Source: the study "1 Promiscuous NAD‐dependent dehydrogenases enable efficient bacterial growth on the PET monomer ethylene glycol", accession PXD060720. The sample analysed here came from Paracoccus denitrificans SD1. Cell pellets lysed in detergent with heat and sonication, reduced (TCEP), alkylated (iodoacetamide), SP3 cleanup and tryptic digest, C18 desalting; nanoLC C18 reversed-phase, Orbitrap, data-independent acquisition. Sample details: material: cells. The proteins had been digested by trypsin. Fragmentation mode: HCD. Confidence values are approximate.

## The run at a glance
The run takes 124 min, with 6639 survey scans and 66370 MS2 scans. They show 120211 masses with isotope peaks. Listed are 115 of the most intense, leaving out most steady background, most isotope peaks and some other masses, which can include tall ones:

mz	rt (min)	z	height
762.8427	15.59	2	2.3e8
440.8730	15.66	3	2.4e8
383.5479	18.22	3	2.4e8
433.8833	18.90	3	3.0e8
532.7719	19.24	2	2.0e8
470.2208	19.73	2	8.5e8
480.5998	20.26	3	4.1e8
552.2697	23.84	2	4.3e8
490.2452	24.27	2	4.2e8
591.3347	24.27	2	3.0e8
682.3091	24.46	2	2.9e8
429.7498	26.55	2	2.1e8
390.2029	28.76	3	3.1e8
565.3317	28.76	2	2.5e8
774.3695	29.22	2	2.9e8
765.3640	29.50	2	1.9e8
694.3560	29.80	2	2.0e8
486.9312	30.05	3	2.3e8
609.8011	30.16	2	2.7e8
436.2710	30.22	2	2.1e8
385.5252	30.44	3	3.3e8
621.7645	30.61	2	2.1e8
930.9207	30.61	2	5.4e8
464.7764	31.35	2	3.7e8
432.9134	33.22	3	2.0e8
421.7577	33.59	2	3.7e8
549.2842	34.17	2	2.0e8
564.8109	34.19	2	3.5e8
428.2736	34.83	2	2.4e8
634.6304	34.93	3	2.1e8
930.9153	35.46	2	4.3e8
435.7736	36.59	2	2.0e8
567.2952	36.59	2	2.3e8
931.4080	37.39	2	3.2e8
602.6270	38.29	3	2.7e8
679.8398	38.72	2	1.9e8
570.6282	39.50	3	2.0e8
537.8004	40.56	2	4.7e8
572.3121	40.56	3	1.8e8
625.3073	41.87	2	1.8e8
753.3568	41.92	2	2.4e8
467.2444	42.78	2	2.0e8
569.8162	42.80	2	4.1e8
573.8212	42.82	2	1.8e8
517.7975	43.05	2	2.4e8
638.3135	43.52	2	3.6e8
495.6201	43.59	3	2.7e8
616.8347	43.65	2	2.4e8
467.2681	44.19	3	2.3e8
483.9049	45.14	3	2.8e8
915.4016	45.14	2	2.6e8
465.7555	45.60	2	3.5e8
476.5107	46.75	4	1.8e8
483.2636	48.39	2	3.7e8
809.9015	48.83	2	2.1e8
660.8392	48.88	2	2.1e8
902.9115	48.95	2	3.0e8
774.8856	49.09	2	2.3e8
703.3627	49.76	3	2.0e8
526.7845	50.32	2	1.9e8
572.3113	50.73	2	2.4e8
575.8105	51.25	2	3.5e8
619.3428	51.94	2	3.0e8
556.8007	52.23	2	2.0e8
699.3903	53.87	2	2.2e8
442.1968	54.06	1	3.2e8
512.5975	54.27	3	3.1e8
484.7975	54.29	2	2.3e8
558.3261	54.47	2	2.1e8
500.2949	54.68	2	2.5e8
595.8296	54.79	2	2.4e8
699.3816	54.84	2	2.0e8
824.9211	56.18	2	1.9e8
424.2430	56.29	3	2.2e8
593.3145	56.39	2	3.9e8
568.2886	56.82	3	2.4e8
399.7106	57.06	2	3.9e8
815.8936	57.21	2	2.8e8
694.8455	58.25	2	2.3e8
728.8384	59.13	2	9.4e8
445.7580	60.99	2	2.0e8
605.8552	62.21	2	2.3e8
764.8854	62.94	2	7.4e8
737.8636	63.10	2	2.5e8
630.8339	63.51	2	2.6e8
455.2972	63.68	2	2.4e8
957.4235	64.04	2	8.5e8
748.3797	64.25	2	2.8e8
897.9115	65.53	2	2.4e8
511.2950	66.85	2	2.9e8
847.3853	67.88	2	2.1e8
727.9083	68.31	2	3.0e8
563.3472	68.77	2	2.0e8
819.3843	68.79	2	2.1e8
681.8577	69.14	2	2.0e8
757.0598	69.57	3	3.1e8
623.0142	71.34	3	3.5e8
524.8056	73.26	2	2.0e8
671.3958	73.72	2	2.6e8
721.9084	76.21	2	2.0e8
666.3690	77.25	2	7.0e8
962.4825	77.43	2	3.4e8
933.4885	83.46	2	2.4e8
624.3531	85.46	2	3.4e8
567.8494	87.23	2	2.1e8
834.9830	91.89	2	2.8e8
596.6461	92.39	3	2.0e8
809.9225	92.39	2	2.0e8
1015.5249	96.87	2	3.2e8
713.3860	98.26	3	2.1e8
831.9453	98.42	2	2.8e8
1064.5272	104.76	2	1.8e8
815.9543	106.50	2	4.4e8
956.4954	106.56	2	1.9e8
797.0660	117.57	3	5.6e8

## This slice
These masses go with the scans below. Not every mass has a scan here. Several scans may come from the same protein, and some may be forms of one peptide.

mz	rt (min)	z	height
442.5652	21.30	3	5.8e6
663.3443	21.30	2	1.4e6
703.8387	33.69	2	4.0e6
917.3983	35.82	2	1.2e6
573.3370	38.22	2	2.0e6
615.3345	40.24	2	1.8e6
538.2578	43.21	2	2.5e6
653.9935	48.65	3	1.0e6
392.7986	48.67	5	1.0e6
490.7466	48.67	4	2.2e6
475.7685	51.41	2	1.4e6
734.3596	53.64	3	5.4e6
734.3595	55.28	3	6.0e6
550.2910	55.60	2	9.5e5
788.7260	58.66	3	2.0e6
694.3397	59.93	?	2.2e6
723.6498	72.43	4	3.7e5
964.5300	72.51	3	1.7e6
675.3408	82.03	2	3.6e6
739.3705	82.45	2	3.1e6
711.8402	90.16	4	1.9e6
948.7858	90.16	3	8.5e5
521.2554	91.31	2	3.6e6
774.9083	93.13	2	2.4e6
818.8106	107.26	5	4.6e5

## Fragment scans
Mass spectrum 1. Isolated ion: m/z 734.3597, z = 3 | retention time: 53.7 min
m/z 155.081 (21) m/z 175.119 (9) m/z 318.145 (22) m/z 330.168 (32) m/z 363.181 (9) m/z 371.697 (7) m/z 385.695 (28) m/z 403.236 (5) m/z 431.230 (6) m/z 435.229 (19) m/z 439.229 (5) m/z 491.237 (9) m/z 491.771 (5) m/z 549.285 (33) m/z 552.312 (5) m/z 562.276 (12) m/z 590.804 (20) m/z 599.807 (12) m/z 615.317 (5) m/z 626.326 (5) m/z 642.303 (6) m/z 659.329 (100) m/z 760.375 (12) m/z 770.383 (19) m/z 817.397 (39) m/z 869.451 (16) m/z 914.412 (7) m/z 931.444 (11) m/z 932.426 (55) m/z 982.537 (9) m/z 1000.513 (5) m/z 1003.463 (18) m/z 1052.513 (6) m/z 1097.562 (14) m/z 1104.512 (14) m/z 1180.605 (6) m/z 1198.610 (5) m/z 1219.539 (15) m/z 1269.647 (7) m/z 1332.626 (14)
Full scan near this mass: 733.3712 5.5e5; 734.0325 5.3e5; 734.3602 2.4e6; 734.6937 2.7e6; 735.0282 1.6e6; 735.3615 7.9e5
Annotated peaks:
b2: 155.081
y1: 175.119
b3: 318.145
y6(2+): 330.168
y3: 363.181
b7(2+): 385.695
a4: 403.236
b4: 431.230
b8(2+): 435.229
int. TTHV: 439.229
y4: 491.237
b9(2+): 491.771
b10(2+): 549.285
y5: 562.276
b11-H2O(2+): 590.804
b11(2+): 599.807
b6-H2O: 615.317
b12-H2O(2+): 626.326
y6-NH3: 642.303
y6: 659.329
y7: 760.375
b7: 770.383
y8: 817.397
b8: 869.451
y9-H2O: 914.412
y9: 932.426
b9: 982.537
y10: 1003.463
y20(2+): 1052.513
b10: 1097.562
y11: 1104.512
b11-H2O: 1180.605
b11: 1198.610
y12: 1219.539
b12: 1269.647
y13: 1332.626
Candidate: PGYLTTHVLDTAN(+0.98)GTPAQGMR
P(correct): 99%
Protein: 5-hydroxyisourate hydrolase (Pden_3915, A1B8Y7)

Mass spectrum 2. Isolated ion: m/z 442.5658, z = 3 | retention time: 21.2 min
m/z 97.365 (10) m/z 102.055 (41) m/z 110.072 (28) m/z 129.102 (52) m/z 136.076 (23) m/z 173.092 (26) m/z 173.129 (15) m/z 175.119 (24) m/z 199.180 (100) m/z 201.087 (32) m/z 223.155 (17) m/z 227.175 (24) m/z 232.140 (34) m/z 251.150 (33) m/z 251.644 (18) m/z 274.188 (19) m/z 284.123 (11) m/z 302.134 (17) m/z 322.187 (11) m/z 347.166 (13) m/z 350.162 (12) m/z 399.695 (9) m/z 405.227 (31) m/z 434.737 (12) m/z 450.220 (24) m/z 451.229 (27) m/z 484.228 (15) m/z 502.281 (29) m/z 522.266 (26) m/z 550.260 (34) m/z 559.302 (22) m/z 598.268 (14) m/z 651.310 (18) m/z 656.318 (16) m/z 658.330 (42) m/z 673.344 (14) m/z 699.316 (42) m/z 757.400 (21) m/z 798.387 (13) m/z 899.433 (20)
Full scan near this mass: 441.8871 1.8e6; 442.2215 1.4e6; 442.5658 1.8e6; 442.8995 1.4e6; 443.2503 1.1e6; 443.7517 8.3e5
Annotated peaks:
immonium E: 102.055
immonium H: 110.072
int. AE-CO: 173.092
y1: 175.119
a2: 199.180
int. AE: 201.087
b2: 227.175
y2: 232.140
int. AET-H2O: 284.123
int. AET: 302.134
y3: 347.166
y6(2+): 350.162
y7(2+): 399.695
y8(2+): 450.220
y4: 484.228
y10(2+): 550.260
y5: 598.268
y6: 699.316
y7: 798.387
y8: 899.433
Candidate: LIAETVTNHDGR
P(correct): 99%
Protein: 5-hydroxyisourate hydrolase (Pden_3915, A1B8Y7)

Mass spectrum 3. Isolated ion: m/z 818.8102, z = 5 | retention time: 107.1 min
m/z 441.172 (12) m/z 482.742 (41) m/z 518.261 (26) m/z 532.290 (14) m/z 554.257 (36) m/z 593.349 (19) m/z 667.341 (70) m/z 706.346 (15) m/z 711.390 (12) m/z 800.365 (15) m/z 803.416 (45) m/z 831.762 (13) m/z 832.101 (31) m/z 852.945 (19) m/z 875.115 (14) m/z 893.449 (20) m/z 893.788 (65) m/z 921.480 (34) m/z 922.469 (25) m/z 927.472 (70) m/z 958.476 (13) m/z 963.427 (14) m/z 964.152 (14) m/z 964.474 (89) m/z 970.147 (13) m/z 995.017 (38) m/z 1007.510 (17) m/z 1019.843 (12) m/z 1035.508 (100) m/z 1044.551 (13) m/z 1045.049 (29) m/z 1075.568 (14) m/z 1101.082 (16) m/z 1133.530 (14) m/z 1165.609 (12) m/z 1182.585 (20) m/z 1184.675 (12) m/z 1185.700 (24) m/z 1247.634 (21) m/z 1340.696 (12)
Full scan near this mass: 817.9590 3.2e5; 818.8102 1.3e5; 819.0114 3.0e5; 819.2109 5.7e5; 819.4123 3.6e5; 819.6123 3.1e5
Annotated peaks:
b4: 441.172
b9(2+): 482.742
b10(2+): 518.261
y10(2+): 532.290
b5: 554.257
b6: 667.341
b13(2+): 706.346
y15(2+): 803.416
y22(3+): 831.762
y22(3+) iso1: 832.101
y16(2+): 852.945
b8: 893.449
y24(3+): 893.788
y17(2+): 921.480
y25(3+): 927.472
b9: 964.474
y26(3+): 970.147
y18(2+): 995.017
a10: 1007.510
b10: 1035.508
y19(2+): 1044.551
y19(2+) iso1: 1045.049
y20(2+): 1101.082
y21(2+): 1165.609
b11: 1182.585
Candidate: TDSHILPEAAFQTGEYELVFHVGAWLDAQGHQAAKPR
P(correct): 99%
Protein: 5-hydroxyisourate hydrolase (Pden_3915, A1B8Y7)

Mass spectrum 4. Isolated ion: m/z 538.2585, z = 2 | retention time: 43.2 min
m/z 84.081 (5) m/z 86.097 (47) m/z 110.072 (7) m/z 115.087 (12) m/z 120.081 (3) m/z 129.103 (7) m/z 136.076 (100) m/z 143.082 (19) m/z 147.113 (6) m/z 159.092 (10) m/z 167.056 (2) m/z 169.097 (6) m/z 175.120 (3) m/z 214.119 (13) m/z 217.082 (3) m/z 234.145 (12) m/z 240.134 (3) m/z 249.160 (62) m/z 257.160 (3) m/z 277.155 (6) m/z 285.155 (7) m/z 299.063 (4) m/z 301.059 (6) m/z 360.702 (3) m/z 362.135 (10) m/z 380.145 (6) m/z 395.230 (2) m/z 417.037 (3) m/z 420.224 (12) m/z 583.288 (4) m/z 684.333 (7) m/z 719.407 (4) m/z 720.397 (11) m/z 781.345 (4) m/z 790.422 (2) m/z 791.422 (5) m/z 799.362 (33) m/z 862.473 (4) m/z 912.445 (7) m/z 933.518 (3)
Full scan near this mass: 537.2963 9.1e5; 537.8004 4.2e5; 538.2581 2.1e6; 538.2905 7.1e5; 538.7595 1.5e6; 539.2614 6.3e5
Annotated peaks:
immonium K-NH3: 84.081
immonium L/I: 86.097
y1-H2O: 129.103
immonium Y: 136.076
y1: 147.113
immonium W: 159.092
int. DT: 217.082
y2: 234.145
a2: 249.160
b2: 277.155
int. DTY-H2O: 362.135
int. DTY: 380.145
y3: 420.224
y4: 583.288
y5: 684.333
y6-H2O: 781.345
y6: 799.362
y7: 912.445
Candidate: YIDTYWSK
P(correct): 99%
Protein: Xylose isomerase domain protein TIM barrel (Pden_1679, A1B2N2)

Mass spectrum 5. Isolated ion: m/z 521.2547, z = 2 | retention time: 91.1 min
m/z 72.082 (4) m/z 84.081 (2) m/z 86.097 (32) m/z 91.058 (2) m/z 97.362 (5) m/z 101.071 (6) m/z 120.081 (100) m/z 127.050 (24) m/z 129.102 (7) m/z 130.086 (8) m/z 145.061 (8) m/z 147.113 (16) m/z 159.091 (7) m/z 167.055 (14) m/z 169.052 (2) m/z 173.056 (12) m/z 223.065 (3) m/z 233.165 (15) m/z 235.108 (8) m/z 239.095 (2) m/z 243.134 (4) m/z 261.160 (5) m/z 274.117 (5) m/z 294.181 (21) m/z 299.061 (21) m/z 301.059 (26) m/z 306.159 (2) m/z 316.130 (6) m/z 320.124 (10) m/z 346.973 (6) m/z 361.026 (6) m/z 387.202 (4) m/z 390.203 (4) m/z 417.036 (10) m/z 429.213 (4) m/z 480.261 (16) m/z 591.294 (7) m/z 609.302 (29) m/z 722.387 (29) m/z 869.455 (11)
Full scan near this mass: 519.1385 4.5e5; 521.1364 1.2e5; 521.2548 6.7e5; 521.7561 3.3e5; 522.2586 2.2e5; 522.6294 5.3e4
Annotated peaks:
immonium K-NH3: 84.081
immonium L/I: 86.097
immonium F: 120.081
y1-H2O: 129.102
y1-NH3: 130.086
a2: 145.061
y1: 147.113
immonium W: 159.091
b2: 173.056
int. FL-CO: 233.165
int. LE: 243.134
int. FL: 261.160
y2: 294.181
int. EW: 316.130
b3: 320.124
int. FLE: 390.203
int. LEW: 429.213
y3: 480.261
y4-H2O: 591.294
y4: 609.302
y5: 722.387
y6: 869.455
Candidate: GDFLEWFK
P(correct): 99%
Protein: Xylose isomerase domain protein TIM barrel (Pden_1679, A1B2N2)

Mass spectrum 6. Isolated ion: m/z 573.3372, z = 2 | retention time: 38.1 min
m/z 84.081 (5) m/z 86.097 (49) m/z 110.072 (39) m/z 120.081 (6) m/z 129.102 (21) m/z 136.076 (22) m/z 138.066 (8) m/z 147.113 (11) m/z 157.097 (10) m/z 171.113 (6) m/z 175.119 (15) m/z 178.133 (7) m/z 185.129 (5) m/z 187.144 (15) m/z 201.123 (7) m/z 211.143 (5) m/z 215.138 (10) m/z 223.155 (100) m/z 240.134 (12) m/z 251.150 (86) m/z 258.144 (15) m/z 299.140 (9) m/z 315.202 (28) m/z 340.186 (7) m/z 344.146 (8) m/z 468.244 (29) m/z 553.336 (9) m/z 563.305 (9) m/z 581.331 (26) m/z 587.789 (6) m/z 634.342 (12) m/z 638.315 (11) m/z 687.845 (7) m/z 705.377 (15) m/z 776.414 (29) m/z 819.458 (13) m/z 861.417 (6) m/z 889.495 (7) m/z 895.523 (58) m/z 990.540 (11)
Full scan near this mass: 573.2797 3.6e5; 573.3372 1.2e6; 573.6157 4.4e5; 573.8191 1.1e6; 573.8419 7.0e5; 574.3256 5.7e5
Annotated peaks:
immonium K-NH3: 84.081
immonium L/I: 86.097
immonium H: 110.072
y1-H2O: 129.102
y1: 147.113
y2-NH3: 201.123
int. LP: 211.143
a2: 223.155
b2: 251.150
y3: 315.202
int. PLE: 340.186
int. PLEQ: 468.244
int. PLEQI: 581.331
y8: 895.523
Candidate: HLPLEQIPAK
P(correct): 90%
Protein: Xylose isomerase domain protein TIM barrel (Pden_1679, A1B2N2)
Likely co-fragmented peptide: GVTLAAASSLEK [z=2] - b2 157.097, b3 258.144, y5 563.305, y6 634.342, y7 705.377, y8 776.414, y9 889.495, y10 990.540

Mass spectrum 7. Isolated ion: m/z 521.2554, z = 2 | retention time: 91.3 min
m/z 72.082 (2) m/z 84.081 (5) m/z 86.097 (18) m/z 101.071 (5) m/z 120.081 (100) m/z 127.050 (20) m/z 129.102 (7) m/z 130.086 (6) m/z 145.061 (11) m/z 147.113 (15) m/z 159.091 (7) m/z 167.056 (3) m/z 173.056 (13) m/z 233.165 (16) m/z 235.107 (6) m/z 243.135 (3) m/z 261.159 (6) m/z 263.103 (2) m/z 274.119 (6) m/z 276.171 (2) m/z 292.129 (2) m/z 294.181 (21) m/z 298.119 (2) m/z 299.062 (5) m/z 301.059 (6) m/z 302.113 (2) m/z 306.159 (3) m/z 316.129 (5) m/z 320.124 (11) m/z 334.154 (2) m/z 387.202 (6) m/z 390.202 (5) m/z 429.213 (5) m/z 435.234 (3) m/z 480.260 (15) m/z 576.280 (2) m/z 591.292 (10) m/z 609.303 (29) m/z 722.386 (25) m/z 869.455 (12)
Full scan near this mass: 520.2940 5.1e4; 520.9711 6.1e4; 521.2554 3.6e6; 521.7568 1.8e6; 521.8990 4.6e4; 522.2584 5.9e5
The same precursor as scan 5 and at about the same time. Shared peaks include scan 5's b2, b3, y1, y2, y3, y4, y5 and y6.
Annotated peaks:
immonium K-NH3: 84.081
immonium L/I: 86.097
immonium F: 120.081
y1-H2O: 129.102
y1-NH3: 130.086
a2: 145.061
y1: 147.113
immonium W: 159.091
b2: 173.056
int. FL-CO: 233.165
int. DF-CO: 235.107
int. LE: 243.135
int. FL: 261.159
int. DF: 263.103
y2-H2O: 276.171
a3: 292.129
y2: 294.181
int. EW-H2O: 298.119
b3-H2O: 302.113
int. WF-CO: 306.159
int. EW: 316.129
b3: 320.124
int. WF: 334.154
int. FLE: 390.202
int. LEW: 429.213
y6(2+): 435.234
y3: 480.260
int. FLEW: 576.280
y4-H2O: 591.292
y4: 609.303
y5: 722.386
y6: 869.455
Candidate: GDFLEWFK
P(correct): 99%
Protein: Xylose isomerase domain protein TIM barrel (Pden_1679, A1B2N2)

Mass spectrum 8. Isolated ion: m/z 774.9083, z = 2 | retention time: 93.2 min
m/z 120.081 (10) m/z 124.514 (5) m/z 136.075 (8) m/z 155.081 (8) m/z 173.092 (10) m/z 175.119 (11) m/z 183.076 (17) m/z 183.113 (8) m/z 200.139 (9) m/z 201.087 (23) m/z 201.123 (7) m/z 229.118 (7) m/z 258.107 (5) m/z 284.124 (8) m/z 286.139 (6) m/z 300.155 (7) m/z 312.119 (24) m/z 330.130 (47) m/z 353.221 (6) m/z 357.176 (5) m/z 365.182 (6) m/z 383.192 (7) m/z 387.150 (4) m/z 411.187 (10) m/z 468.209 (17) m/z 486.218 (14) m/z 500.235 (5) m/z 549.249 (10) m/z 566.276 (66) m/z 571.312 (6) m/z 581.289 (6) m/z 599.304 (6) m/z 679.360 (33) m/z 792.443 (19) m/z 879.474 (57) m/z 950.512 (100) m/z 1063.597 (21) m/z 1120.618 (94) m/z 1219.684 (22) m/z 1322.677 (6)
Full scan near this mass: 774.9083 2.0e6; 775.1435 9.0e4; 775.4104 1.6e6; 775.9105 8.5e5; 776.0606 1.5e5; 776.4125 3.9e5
Annotated peaks:
immonium Y: 136.075
a2: 173.092
y1: 175.119
b2-H2O: 183.076
int. SL-H2O: 183.113
b2: 201.087
int. SL: 201.123
int. EV: 229.118
int. EVG: 286.139
int. AEV: 300.155
b3-H2O: 312.119
b3: 330.130
int. AEVG: 357.176
b4-H2O: 411.187
b5-H2O: 468.209
b5: 486.218
y4-NH3: 549.249
y4: 566.276
a6: 571.312
b6-H2O: 581.289
b6: 599.304
y5: 679.360
y6: 792.443
y7: 879.474
y8: 950.512
y9: 1063.597
y10: 1120.618
y11: 1219.684
Candidate: EAEVGIASLLPMYR
P(correct): 99%
Protein: Xylose isomerase domain protein TIM barrel (Pden_1679, A1B2N2)

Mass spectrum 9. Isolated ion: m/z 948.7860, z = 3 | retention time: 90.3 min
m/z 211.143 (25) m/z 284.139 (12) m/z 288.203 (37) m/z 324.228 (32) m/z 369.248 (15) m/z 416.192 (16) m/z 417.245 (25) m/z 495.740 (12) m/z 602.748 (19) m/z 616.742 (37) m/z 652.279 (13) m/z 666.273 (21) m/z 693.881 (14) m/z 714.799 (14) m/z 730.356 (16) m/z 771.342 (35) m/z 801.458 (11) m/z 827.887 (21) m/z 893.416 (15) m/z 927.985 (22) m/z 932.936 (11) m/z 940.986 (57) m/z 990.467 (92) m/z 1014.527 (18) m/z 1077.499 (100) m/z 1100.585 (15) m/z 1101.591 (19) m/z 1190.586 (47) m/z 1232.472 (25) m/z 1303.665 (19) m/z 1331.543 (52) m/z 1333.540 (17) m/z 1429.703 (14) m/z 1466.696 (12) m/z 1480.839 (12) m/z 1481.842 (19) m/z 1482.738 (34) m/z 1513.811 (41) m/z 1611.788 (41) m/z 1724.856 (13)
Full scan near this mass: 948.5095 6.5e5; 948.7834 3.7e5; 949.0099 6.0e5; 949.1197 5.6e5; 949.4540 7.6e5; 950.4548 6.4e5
Annotated peaks:
int. PL: 211.143
int. PLL: 324.228
y8(2+): 495.740
b10(2+): 616.742
b11(2+): 666.273
b12(2+): 714.799
y6: 730.356
b13(2+): 771.342
b14(2+): 827.887
y7: 893.416
y8: 990.467
y9: 1077.499
y10: 1190.586
b10: 1232.472
y11: 1303.665
b11: 1331.543
y13: 1513.811
Candidate: FGMSEQDHYHVPLLISPYGFSTYR
P(correct): 90%
Protein: 5-hydroxyisourate hydrolase (Pden_3915, A1B8Y7)

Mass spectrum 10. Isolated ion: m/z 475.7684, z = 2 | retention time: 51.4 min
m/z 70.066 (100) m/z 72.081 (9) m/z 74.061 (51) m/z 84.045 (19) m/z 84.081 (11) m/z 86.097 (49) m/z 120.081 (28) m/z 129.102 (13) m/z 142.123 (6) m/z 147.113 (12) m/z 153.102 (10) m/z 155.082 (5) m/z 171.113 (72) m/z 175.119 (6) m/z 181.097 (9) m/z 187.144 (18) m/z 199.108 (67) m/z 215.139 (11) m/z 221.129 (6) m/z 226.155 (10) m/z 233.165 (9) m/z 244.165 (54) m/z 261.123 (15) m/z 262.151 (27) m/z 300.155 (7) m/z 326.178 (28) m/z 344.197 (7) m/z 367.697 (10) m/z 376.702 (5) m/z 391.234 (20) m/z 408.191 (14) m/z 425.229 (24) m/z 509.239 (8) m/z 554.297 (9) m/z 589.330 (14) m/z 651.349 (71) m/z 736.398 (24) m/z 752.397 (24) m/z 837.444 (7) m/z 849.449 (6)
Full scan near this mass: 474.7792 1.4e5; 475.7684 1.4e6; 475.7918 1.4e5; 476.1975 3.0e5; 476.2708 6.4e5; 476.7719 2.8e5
Annotated peaks:
immonium V: 72.081
immonium T: 74.061
immonium L/I: 86.097
immonium F: 120.081
y1: 175.119
a2: 187.144
b2: 215.139
y2: 262.151
b3-H2O: 344.197
y5: 589.330
y6: 736.398
y7: 837.444
Candidate: LTFIVDSR
P(correct): 99%
Protein: Peptidase inhibitor I78 family protein (Pden_1307, A1B1L8)

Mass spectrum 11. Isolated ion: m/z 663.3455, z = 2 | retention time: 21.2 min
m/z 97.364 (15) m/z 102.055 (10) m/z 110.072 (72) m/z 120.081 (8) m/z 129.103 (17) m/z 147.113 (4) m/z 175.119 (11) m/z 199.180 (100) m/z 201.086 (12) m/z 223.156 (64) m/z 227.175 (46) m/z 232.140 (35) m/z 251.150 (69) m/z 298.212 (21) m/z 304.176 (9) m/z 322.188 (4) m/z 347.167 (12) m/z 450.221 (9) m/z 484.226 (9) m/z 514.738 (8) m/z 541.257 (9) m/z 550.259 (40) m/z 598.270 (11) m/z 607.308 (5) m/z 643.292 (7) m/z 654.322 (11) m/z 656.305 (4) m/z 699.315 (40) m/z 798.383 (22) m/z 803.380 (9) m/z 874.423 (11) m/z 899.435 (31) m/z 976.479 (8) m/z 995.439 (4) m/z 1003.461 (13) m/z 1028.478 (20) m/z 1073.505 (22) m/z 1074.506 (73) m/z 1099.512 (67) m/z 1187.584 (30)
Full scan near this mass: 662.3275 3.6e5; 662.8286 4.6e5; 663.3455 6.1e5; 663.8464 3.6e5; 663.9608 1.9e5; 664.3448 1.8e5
Same neutral mass as scan 2, in a different charge state and at about the same time. The peaks in common include that scan's y3, y4, y5, y6, y7, y8, y8(2+) and y10(2+).
Annotated peaks:
immonium E: 102.055
immonium H: 110.072
y1: 175.119
a2: 199.180
int. AE: 201.086
b2: 227.175
y2: 232.140
b3: 298.212
y3: 347.167
y8(2+): 450.221
y4: 484.226
y9(2+): 514.738
y10-H2O(2+): 541.257
y10(2+): 550.259
y5: 598.270
y6: 699.315
y7: 798.383
y8: 899.435
y9: 1028.478
y10: 1099.512
Candidate: LIAETVTNHDGR
P(correct): 99%
Protein: 5-hydroxyisourate hydrolase (Pden_3915, A1B8Y7)

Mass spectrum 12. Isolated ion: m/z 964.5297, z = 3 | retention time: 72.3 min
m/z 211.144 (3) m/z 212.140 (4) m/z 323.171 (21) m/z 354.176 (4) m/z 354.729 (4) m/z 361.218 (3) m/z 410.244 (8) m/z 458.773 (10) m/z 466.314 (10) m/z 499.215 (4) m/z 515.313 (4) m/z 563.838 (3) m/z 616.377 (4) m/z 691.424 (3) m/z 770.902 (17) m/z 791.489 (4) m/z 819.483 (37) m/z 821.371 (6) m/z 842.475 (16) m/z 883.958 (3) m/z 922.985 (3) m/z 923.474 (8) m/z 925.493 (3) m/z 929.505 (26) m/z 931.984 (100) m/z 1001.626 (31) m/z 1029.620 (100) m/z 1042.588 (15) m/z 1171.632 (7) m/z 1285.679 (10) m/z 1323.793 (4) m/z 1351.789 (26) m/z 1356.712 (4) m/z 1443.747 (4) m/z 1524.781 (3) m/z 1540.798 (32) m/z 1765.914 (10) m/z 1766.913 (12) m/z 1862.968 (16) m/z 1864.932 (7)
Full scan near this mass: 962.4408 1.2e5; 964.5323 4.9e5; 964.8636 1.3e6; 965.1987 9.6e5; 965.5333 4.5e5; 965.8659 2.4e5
Annotated peaks:
int. PI: 211.144
int. PPQ: 323.171
int. PAGQ: 354.176
y3: 361.218
b8(2+): 410.244
b9(2+): 458.773
b4: 466.314
int. PSANE: 499.215
b10(2+): 515.313
b11(2+): 563.838
y6: 616.377
b7: 691.424
y15(2+): 770.902
a8: 791.489
b8: 819.483
y8: 842.475
y18-H2O(2+): 922.985
y18-NH3(2+): 923.474
b18(2+): 925.493
y9: 929.505
y18(2+): 931.984
a10: 1001.626
b10: 1029.620
y10: 1042.588
y11: 1171.632
y12: 1285.679
a13: 1323.793
b13: 1351.789
y13: 1356.712
y14: 1443.747
y15: 1540.798
y17: 1765.914
y17 iso1: 1766.913
y18: 1862.968
Candidate: RPIVPAGQPLPPQPSANEISPEALASVR
P(correct): 99%
Protein: GcrA cell cycle regulator (Pden_2043, A1B3P1)

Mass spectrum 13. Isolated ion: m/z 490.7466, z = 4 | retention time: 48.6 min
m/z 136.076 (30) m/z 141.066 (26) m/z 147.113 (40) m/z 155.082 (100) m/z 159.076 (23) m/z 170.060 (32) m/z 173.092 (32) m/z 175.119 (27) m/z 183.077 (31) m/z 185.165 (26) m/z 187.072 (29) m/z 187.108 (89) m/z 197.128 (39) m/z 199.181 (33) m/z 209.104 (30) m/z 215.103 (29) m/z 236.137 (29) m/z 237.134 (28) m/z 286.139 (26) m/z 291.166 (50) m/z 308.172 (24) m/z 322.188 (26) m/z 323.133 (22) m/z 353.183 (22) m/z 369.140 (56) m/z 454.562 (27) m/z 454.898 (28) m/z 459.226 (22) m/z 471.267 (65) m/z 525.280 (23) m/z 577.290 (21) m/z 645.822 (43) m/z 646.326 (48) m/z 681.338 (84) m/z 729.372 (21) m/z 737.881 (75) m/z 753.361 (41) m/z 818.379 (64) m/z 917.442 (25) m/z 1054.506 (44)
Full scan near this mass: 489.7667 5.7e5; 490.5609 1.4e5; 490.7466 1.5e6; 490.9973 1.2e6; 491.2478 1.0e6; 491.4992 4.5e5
Annotated peaks:
y1: 147.113
int. AD-CO: 159.076
a2: 173.092
b2-H2O: 183.077
int. AD: 187.072
int. DV-CO: 187.108
int. AH: 209.104
int. DV: 215.103
int. HV: 237.134
int. ADV: 286.139
int. AHV: 308.172
int. LAH: 322.188
b4-H2O: 369.140
y12(3+): 454.562
y12(3+) iso1: 454.898
y8(2+): 459.226
y14(3+): 525.280
y10(2+): 577.290
y11(2+): 645.822
y5: 646.326
y12(2+): 681.338
y13-NH3(2+): 729.372
y13(2+): 737.881
y7: 818.379
y8: 917.442
y9: 1054.506
Candidate: EAADVLAHVHVGDTFNHK
P(correct): 99%
Protein: Xylose isomerase domain protein TIM barrel (Pden_1679, A1B2N2)

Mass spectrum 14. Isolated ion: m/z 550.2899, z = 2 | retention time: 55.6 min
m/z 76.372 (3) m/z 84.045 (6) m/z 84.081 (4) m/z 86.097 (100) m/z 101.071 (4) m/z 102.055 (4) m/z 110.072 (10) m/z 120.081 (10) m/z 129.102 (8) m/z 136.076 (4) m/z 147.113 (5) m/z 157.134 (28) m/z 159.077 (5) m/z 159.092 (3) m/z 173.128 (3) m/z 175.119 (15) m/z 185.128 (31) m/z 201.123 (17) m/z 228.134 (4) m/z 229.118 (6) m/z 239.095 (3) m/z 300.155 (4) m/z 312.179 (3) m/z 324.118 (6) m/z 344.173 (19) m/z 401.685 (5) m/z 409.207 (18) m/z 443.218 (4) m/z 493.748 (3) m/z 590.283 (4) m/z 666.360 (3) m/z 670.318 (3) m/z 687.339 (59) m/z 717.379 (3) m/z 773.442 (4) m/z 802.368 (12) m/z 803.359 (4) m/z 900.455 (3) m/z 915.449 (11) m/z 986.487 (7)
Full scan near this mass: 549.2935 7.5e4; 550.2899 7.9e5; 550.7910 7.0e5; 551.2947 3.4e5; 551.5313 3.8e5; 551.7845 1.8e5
Annotated peaks:
immonium L/I: 86.097
immonium H: 110.072
immonium F: 120.081
a2: 157.134
y1: 175.119
b2: 185.128
int. ID-CO: 201.123
int. ID: 229.118
int. AID: 300.155
y2: 312.179
y5(2+): 344.173
y6(2+): 401.685
y3: 443.218
y8(2+): 493.748
y4: 590.283
y5-NH3: 670.318
y5: 687.339
y6: 802.368
y7: 915.449
y8: 986.487
Candidate: IAIDPFMHR
P(correct): 99%
Protein: Xylose isomerase domain protein TIM barrel (Pden_1679, A1B2N2)

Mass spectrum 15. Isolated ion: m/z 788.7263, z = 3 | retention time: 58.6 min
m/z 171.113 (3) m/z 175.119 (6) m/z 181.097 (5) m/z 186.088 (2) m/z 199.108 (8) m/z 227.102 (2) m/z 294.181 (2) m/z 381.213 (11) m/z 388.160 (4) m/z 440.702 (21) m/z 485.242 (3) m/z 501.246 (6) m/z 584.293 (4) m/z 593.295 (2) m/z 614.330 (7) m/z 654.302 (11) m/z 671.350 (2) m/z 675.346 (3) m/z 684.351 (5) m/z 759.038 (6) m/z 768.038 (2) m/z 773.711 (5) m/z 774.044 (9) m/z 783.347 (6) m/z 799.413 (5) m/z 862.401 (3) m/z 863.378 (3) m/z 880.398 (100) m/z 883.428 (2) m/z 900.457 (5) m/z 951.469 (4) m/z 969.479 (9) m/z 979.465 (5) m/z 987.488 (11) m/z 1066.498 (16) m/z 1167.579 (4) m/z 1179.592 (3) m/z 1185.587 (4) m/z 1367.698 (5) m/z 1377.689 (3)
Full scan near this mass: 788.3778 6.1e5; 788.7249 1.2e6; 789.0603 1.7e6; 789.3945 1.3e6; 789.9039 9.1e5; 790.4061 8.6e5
Annotated peaks:
int. IG: 171.113
y1: 175.119
int. PT-H2O: 181.097
int. GQ: 186.088
int. PT: 199.108
int. PE: 227.102
b3: 388.160
y7(2+): 440.702
b9-H2O(2+): 485.242
b4: 501.246
b11-H2O(2+): 584.293
b11(2+): 593.295
b5: 614.330
y5: 654.302
b6: 671.350
b13-H2O(2+): 684.351
y6: 783.347
b7: 799.413
y7-NH3: 863.378
y7: 880.398
b8-NH3: 883.428
b8: 900.457
b9-H2O: 969.479
y8: 979.465
b9: 987.488
y9: 1066.498
b11-H2O: 1167.579
y10: 1179.592
b11: 1185.587
b13-H2O: 1367.698
y12: 1377.689
Candidate: YSHLIGQTSPTISVPEGQMYR
P(correct): 99%
Protein: Peptidase inhibitor I78 family protein (Pden_1307, A1B1L8)

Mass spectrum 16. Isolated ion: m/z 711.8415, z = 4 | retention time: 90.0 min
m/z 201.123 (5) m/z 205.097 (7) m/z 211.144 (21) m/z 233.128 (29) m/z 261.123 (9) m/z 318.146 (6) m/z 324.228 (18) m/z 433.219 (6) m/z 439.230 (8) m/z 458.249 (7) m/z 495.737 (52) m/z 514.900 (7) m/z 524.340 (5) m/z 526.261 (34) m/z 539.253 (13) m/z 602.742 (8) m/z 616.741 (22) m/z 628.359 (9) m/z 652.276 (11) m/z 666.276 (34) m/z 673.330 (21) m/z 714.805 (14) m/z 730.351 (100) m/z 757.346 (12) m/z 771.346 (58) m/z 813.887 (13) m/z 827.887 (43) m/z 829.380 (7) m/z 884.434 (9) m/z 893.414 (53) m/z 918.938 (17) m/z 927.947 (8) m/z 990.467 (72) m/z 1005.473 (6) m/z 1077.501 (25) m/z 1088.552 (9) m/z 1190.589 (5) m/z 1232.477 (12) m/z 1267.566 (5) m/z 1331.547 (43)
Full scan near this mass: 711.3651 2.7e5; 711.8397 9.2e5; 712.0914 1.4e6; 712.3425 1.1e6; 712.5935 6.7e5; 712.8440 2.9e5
The same neutral mass as scan 9, in a different charge state and at about the same time. Shared peaks include that scan's b13(2+), b14(2+), y6, y7, y8, y8(2+), y9 and y10.
Annotated peaks:
int. IS: 201.123
b2: 205.097
int. PL: 211.144
int. PY-CO: 233.128
int. PY: 261.123
int. PYG: 318.146
int. PLL: 324.228
y3: 439.230
y8(2+): 495.737
int. PLLIS: 524.340
y4: 526.261
y9(2+): 539.253
b10(2+): 616.741
b11(2+): 666.276
y5: 673.330
b12(2+): 714.805
y6: 730.351
b13(2+): 771.346
b14(2+): 827.887
b15(2+): 884.434
y7: 893.414
b16-H2O(2+): 918.938
b16(2+): 927.947
y8: 990.467
y9: 1077.501
y10: 1190.589
b10: 1232.477
b11: 1331.547
Candidate: FGMSEQDHYHVPLLISPYGFSTYR
P(correct): 99%
Protein: 5-hydroxyisourate hydrolase (Pden_3915, A1B8Y7)

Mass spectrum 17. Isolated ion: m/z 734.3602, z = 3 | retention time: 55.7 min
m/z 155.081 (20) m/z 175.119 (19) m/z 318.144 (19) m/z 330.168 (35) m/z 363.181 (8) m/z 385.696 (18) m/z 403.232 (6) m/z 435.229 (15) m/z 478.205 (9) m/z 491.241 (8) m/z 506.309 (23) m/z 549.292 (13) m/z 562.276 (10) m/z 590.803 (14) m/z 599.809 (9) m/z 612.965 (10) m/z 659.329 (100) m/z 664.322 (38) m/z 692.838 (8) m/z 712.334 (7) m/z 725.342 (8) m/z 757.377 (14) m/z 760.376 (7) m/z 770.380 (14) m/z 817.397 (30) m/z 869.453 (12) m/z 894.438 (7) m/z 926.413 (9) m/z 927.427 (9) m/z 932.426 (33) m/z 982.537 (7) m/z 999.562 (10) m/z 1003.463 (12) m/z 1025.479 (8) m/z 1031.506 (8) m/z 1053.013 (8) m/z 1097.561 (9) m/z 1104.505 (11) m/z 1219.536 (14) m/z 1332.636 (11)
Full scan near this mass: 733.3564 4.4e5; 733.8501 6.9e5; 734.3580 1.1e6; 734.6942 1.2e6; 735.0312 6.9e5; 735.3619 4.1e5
The same precursor as scan 1, but 2 min later. Shared peaks include that scan's y6, y6(2+), y7, y8, y9, y10, y11 and y12.
Annotated peaks:
b2: 155.081
y1: 175.119
b3: 318.144
y6(2+): 330.168
y3: 363.181
b7(2+): 385.696
b8(2+): 435.229
y4: 491.241
y5: 562.276
b11-H2O(2+): 590.803
b11(2+): 599.809
y6: 659.329
b13(2+): 692.838
y7: 760.376
b7: 770.380
y8: 817.397
b8: 869.453
y9: 932.426
b9: 982.537
y10: 1003.463
b10: 1097.561
y11: 1104.505
y12: 1219.536
Candidate: PGYLTTHVLDTAN(+0.98)GTPAQGMR
P(correct): 99%
Protein: 5-hydroxyisourate hydrolase (Pden_3915, A1B8Y7)

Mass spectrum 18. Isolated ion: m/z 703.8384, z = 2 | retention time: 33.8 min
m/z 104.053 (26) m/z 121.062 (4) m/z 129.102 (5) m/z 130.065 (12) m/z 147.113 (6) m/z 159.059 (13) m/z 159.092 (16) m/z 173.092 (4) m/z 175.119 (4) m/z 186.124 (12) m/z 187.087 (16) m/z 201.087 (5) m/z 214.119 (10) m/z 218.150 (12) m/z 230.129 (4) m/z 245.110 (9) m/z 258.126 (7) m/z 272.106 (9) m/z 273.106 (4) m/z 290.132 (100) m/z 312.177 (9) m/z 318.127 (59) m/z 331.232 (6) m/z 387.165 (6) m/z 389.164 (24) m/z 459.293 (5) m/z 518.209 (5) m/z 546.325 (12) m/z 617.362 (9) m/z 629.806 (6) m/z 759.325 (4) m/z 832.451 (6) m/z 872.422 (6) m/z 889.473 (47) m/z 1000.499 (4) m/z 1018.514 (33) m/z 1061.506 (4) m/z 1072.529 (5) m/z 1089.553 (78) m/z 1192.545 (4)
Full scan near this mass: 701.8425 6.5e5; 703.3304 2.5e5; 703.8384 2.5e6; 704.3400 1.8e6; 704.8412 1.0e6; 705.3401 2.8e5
Annotated peaks:
immonium M: 104.053
y1-H2O: 129.102
y1: 147.113
immonium W: 159.092
int. AE-CO: 173.092
int. AE: 201.087
y2: 218.150
int. WA-CO: 230.129
int. WA: 258.126
a2: 290.132
b2: 318.127
y3: 331.232
int. WAE: 387.165
b3: 389.164
y4: 459.293
b4: 518.209
y5: 546.325
y6: 617.362
y12-NH3(2+): 629.806
y8: 832.451
y9: 889.473
y10-H2O: 1000.499
y10: 1018.514
y11-NH3: 1072.529
y11: 1089.553
Candidate: MWAEGQSASQIAK
P(correct): 99%
Protein: GcrA cell cycle regulator (Pden_2043, A1B3P1)

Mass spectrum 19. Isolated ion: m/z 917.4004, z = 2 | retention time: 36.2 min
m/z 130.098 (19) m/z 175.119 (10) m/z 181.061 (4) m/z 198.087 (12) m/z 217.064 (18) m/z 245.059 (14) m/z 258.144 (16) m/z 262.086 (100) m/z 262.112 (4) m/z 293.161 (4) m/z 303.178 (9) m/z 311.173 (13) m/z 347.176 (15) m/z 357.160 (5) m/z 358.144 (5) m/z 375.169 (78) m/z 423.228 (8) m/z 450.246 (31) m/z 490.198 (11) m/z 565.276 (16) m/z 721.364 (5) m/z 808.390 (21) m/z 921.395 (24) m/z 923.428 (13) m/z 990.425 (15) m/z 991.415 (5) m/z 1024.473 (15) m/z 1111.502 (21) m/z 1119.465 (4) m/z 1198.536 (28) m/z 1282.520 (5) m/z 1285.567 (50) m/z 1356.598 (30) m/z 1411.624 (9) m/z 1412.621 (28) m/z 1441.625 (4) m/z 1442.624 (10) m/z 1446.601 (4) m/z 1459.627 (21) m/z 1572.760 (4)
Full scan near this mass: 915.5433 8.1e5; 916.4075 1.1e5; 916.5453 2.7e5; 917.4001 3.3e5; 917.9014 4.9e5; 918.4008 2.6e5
Annotated peaks: -
Candidate: no reliable match

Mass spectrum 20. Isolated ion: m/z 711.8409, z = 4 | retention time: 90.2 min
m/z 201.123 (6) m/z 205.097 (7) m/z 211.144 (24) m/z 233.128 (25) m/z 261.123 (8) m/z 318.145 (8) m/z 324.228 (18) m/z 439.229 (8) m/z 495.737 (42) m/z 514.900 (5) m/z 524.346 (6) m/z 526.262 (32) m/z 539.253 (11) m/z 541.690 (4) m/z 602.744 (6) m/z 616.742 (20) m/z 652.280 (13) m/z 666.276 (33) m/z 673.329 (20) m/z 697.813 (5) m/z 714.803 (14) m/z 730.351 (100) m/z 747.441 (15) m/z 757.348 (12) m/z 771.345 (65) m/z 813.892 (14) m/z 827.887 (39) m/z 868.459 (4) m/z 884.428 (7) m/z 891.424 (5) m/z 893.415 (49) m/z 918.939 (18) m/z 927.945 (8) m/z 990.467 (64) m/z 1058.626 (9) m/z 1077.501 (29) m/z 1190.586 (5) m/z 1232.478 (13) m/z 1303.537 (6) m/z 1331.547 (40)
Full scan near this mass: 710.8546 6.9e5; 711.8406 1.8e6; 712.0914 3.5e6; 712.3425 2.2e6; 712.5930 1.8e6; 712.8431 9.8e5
Same neutral mass as scan 9, in a different charge state and at about the same time. Shared peaks include scan 9's b13(2+), b14(2+), y6, y7, y8, y8(2+), y9 and y10.
Annotated peaks:
int. IS: 201.123
b2: 205.097
int. PL: 211.144
int. PY-CO: 233.128
int. PY: 261.123
int. PYG: 318.145
int. PLL: 324.228
y3: 439.229
y8(2+): 495.737
int. PLLIS: 524.346
y4: 526.262
y9(2+): 539.253
b10(2+): 616.742
b11(2+): 666.276
y5: 673.329
b12(2+): 714.803
y6: 730.351
b13(2+): 771.345
b14(2+): 827.887
b15(2+): 884.428
y7: 893.415
b16-H2O(2+): 918.939
b16(2+): 927.945
y8: 990.467
y9: 1077.501
y10: 1190.586
b10: 1232.478
b11: 1331.547
Candidate: FGMSEQDHYHVPLLISPYGFSTYR
P(correct): 99%
Protein: 5-hydroxyisourate hydrolase (Pden_3915, A1B8Y7)

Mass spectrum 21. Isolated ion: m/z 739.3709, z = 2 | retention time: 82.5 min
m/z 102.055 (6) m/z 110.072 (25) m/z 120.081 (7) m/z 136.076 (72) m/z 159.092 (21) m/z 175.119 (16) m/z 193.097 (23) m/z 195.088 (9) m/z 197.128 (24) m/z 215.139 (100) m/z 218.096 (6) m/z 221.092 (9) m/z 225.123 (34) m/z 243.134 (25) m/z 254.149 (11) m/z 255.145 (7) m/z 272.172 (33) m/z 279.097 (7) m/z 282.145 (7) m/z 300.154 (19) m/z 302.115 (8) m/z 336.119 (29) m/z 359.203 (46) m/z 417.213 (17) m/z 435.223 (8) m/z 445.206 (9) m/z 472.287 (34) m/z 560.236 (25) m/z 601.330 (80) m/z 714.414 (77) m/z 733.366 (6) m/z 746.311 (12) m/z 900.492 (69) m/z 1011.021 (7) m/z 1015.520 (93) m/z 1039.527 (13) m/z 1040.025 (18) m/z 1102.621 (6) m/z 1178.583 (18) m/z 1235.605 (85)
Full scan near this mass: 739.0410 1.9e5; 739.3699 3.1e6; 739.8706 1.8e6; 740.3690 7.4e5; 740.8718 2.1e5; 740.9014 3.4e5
Annotated peaks:
a1: 102.055
immonium Y: 136.076
immonium W: 159.092
y1: 175.119
int. GY-CO: 193.097
a2: 215.139
int. GY: 221.092
b2-H2O: 225.123
b2: 243.134
y2-NH3: 255.145
y2: 272.172
int. YD: 279.097
b3-H2O: 282.145
b3: 300.154
int. DW: 302.115
int. GYD: 336.119
y3: 359.203
b4-H2O: 445.206
y4: 472.287
b5-H2O: 560.236
y5: 601.330
y6: 714.414
b6-H2O: 746.311
y7: 900.492
y8: 1015.520
y9: 1178.583
y10: 1235.605
Candidate: ELGYDWIELSPR
P(correct): 99%
Protein: Xylose isomerase domain protein TIM barrel (Pden_1679, A1B2N2)

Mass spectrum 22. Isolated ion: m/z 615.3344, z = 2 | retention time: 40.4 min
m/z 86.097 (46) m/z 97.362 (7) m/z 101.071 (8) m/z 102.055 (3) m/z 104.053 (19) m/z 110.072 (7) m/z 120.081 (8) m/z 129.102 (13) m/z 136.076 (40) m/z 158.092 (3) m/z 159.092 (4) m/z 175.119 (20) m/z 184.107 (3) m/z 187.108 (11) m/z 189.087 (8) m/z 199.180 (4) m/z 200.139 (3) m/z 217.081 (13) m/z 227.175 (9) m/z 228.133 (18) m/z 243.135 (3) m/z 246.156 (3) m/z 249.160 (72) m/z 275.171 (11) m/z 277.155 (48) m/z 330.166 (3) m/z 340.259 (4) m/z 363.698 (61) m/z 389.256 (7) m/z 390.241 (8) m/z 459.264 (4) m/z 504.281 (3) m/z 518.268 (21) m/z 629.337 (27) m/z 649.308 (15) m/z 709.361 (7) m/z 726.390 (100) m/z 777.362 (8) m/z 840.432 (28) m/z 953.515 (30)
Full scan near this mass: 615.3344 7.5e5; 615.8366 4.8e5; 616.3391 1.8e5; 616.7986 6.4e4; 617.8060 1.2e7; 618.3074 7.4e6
Annotated peaks:
immonium L/I: 86.097
immonium Q: 101.071
immonium Y: 136.076
y1-NH3: 158.092
y1: 175.119
int. IL-CO: 199.180
int. LN-CO: 200.139
int. IL: 227.175
int. LN: 228.133
y2: 246.156
a2: 249.160
b2: 277.155
y7(2+): 363.698
b3: 390.241
b4: 504.281
y6: 629.337
y7-NH3: 709.361
y7: 726.390
y8: 840.432
y9: 953.515
Candidate: YILNPPGTQAR
P(correct): 99%
Protein: Xylose isomerase domain protein TIM barrel (Pden_1679, A1B2N2)

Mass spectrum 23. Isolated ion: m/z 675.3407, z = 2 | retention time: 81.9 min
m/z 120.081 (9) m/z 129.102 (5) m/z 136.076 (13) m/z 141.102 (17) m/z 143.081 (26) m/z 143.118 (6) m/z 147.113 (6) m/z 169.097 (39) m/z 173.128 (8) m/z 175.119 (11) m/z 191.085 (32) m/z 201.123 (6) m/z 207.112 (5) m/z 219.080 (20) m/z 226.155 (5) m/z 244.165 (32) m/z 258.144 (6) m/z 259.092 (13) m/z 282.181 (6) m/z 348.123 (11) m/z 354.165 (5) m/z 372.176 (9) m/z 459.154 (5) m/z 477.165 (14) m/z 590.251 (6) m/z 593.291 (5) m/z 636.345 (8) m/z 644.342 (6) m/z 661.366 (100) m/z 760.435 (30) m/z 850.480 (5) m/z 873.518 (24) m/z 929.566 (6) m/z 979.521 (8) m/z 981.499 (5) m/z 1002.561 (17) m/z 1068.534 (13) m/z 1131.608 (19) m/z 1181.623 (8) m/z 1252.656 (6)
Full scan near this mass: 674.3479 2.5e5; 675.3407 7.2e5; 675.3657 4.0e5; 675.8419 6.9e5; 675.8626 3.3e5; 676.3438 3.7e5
Annotated peaks:
immonium F: 120.081
y1: 175.119
a2: 191.085
b2: 219.080
int. EE: 259.092
b3: 348.123
int. EEL-H2O: 354.165
int. EEL: 372.176
b4-H2O: 459.154
b4: 477.165
b5: 590.251
y5-NH3: 644.342
y5: 661.366
y6: 760.435
y7: 873.518
y8: 1002.561
y9: 1131.608
Candidate: SMEELVPIFER
P(correct): 99%
Protein: Xylose isomerase domain protein TIM barrel (Pden_1679, A1B2N2)

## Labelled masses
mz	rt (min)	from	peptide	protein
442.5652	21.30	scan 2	LIAETVTNHDGR	5-hydroxyisourate hydrolase (A1B8Y7)
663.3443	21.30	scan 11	LIAETVTNHDGR	5-hydroxyisourate hydrolase (A1B8Y7)
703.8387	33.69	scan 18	MWAEGQSASQIAK	GcrA cell cycle regulator (A1B3P1)
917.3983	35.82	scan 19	unassigned	-
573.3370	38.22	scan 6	HLPLEQIPAK	Xylose isomerase domain protein TIM barrel (A1B2N2)
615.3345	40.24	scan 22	YILNPPGTQAR	Xylose isomerase domain protein TIM barrel (A1B2N2)
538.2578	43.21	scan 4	YIDTYWSK	Xylose isomerase domain protein TIM barrel (A1B2N2)
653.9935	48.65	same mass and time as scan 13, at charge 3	EAADVLAHVHVGDTFNHK	Xylose isomerase domain protein TIM barrel (A1B2N2)
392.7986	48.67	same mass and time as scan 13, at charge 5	EAADVLAHVHVGDTFNHK	Xylose isomerase domain protein TIM barrel (A1B2N2)
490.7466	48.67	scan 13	EAADVLAHVHVGDTFNHK	Xylose isomerase domain protein TIM barrel (A1B2N2)
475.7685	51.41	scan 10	LTFIVDSR	Peptidase inhibitor I78 family protein (A1B1L8)
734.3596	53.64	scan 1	PGYLTTHVLDTAN(+0.98)GTPAQGMR	5-hydroxyisourate hydrolase (A1B8Y7)
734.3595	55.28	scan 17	PGYLTTHVLDTAN(+0.98)GTPAQGMR	5-hydroxyisourate hydrolase (A1B8Y7)
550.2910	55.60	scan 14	IAIDPFMHR	Xylose isomerase domain protein TIM barrel (A1B2N2)
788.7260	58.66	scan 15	YSHLIGQTSPTISVPEGQMYR	Peptidase inhibitor I78 family protein (A1B1L8)
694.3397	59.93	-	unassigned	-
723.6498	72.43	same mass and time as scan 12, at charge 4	RPIVPAGQPLPPQPSANEISPEALASVR	GcrA cell cycle regulator (A1B3P1)
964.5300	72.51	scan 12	RPIVPAGQPLPPQPSANEISPEALASVR	GcrA cell cycle regulator (A1B3P1)
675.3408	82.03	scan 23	SMEELVPIFER	Xylose isomerase domain protein TIM barrel (A1B2N2)
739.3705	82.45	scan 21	ELGYDWIELSPR	Xylose isomerase domain protein TIM barrel (A1B2N2)
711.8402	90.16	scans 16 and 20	FGMSEQDHYHVPLLISPYGFSTYR	5-hydroxyisourate hydrolase (A1B8Y7)
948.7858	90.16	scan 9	FGMSEQDHYHVPLLISPYGFSTYR	5-hydroxyisourate hydrolase (A1B8Y7)
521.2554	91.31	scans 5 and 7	GDFLEWFK	Xylose isomerase domain protein TIM barrel (A1B2N2)
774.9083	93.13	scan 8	EAEVGIASLLPMYR	Xylose isomerase domain protein TIM barrel (A1B2N2)
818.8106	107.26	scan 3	TDSHILPEAAFQTGEYELVFHVGAWLDAQGHQAAKPR	5-hydroxyisourate hydrolase (A1B8Y7)

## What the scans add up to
- Scans 1, 2, 3, 9, 11, 16, 17 and 20: 4 peptides of 5-hydroxyisourate hydrolase (Pden_3915, A1B8Y7). These scans cover residues 2-22, 34-82 and 91-114 of its 116 residues.
- Scans 4, 5, 6, 7, 8, 13, 14, 21, 22 and 23: 9 peptides of Xylose isomerase domain protein TIM barrel (Pden_1679, A1B2N2). These scans cover residues 3-21, 24-43, 61-74, 139-149, 204-221, 228-238 and 293-300 of its 300 residues.
- Scans 10 and 15: 2 peptides of Peptidase inhibitor I78 family protein (Pden_1307, A1B1L8). These scans cover residues 42-62 and 79-86 of its 95 residues.
- Scans 12 and 18: 2 peptides of GcrA cell cycle regulator (Pden_2043, A1B3P1). These scans cover residues 14-26 and 110-137 of its 201 residues.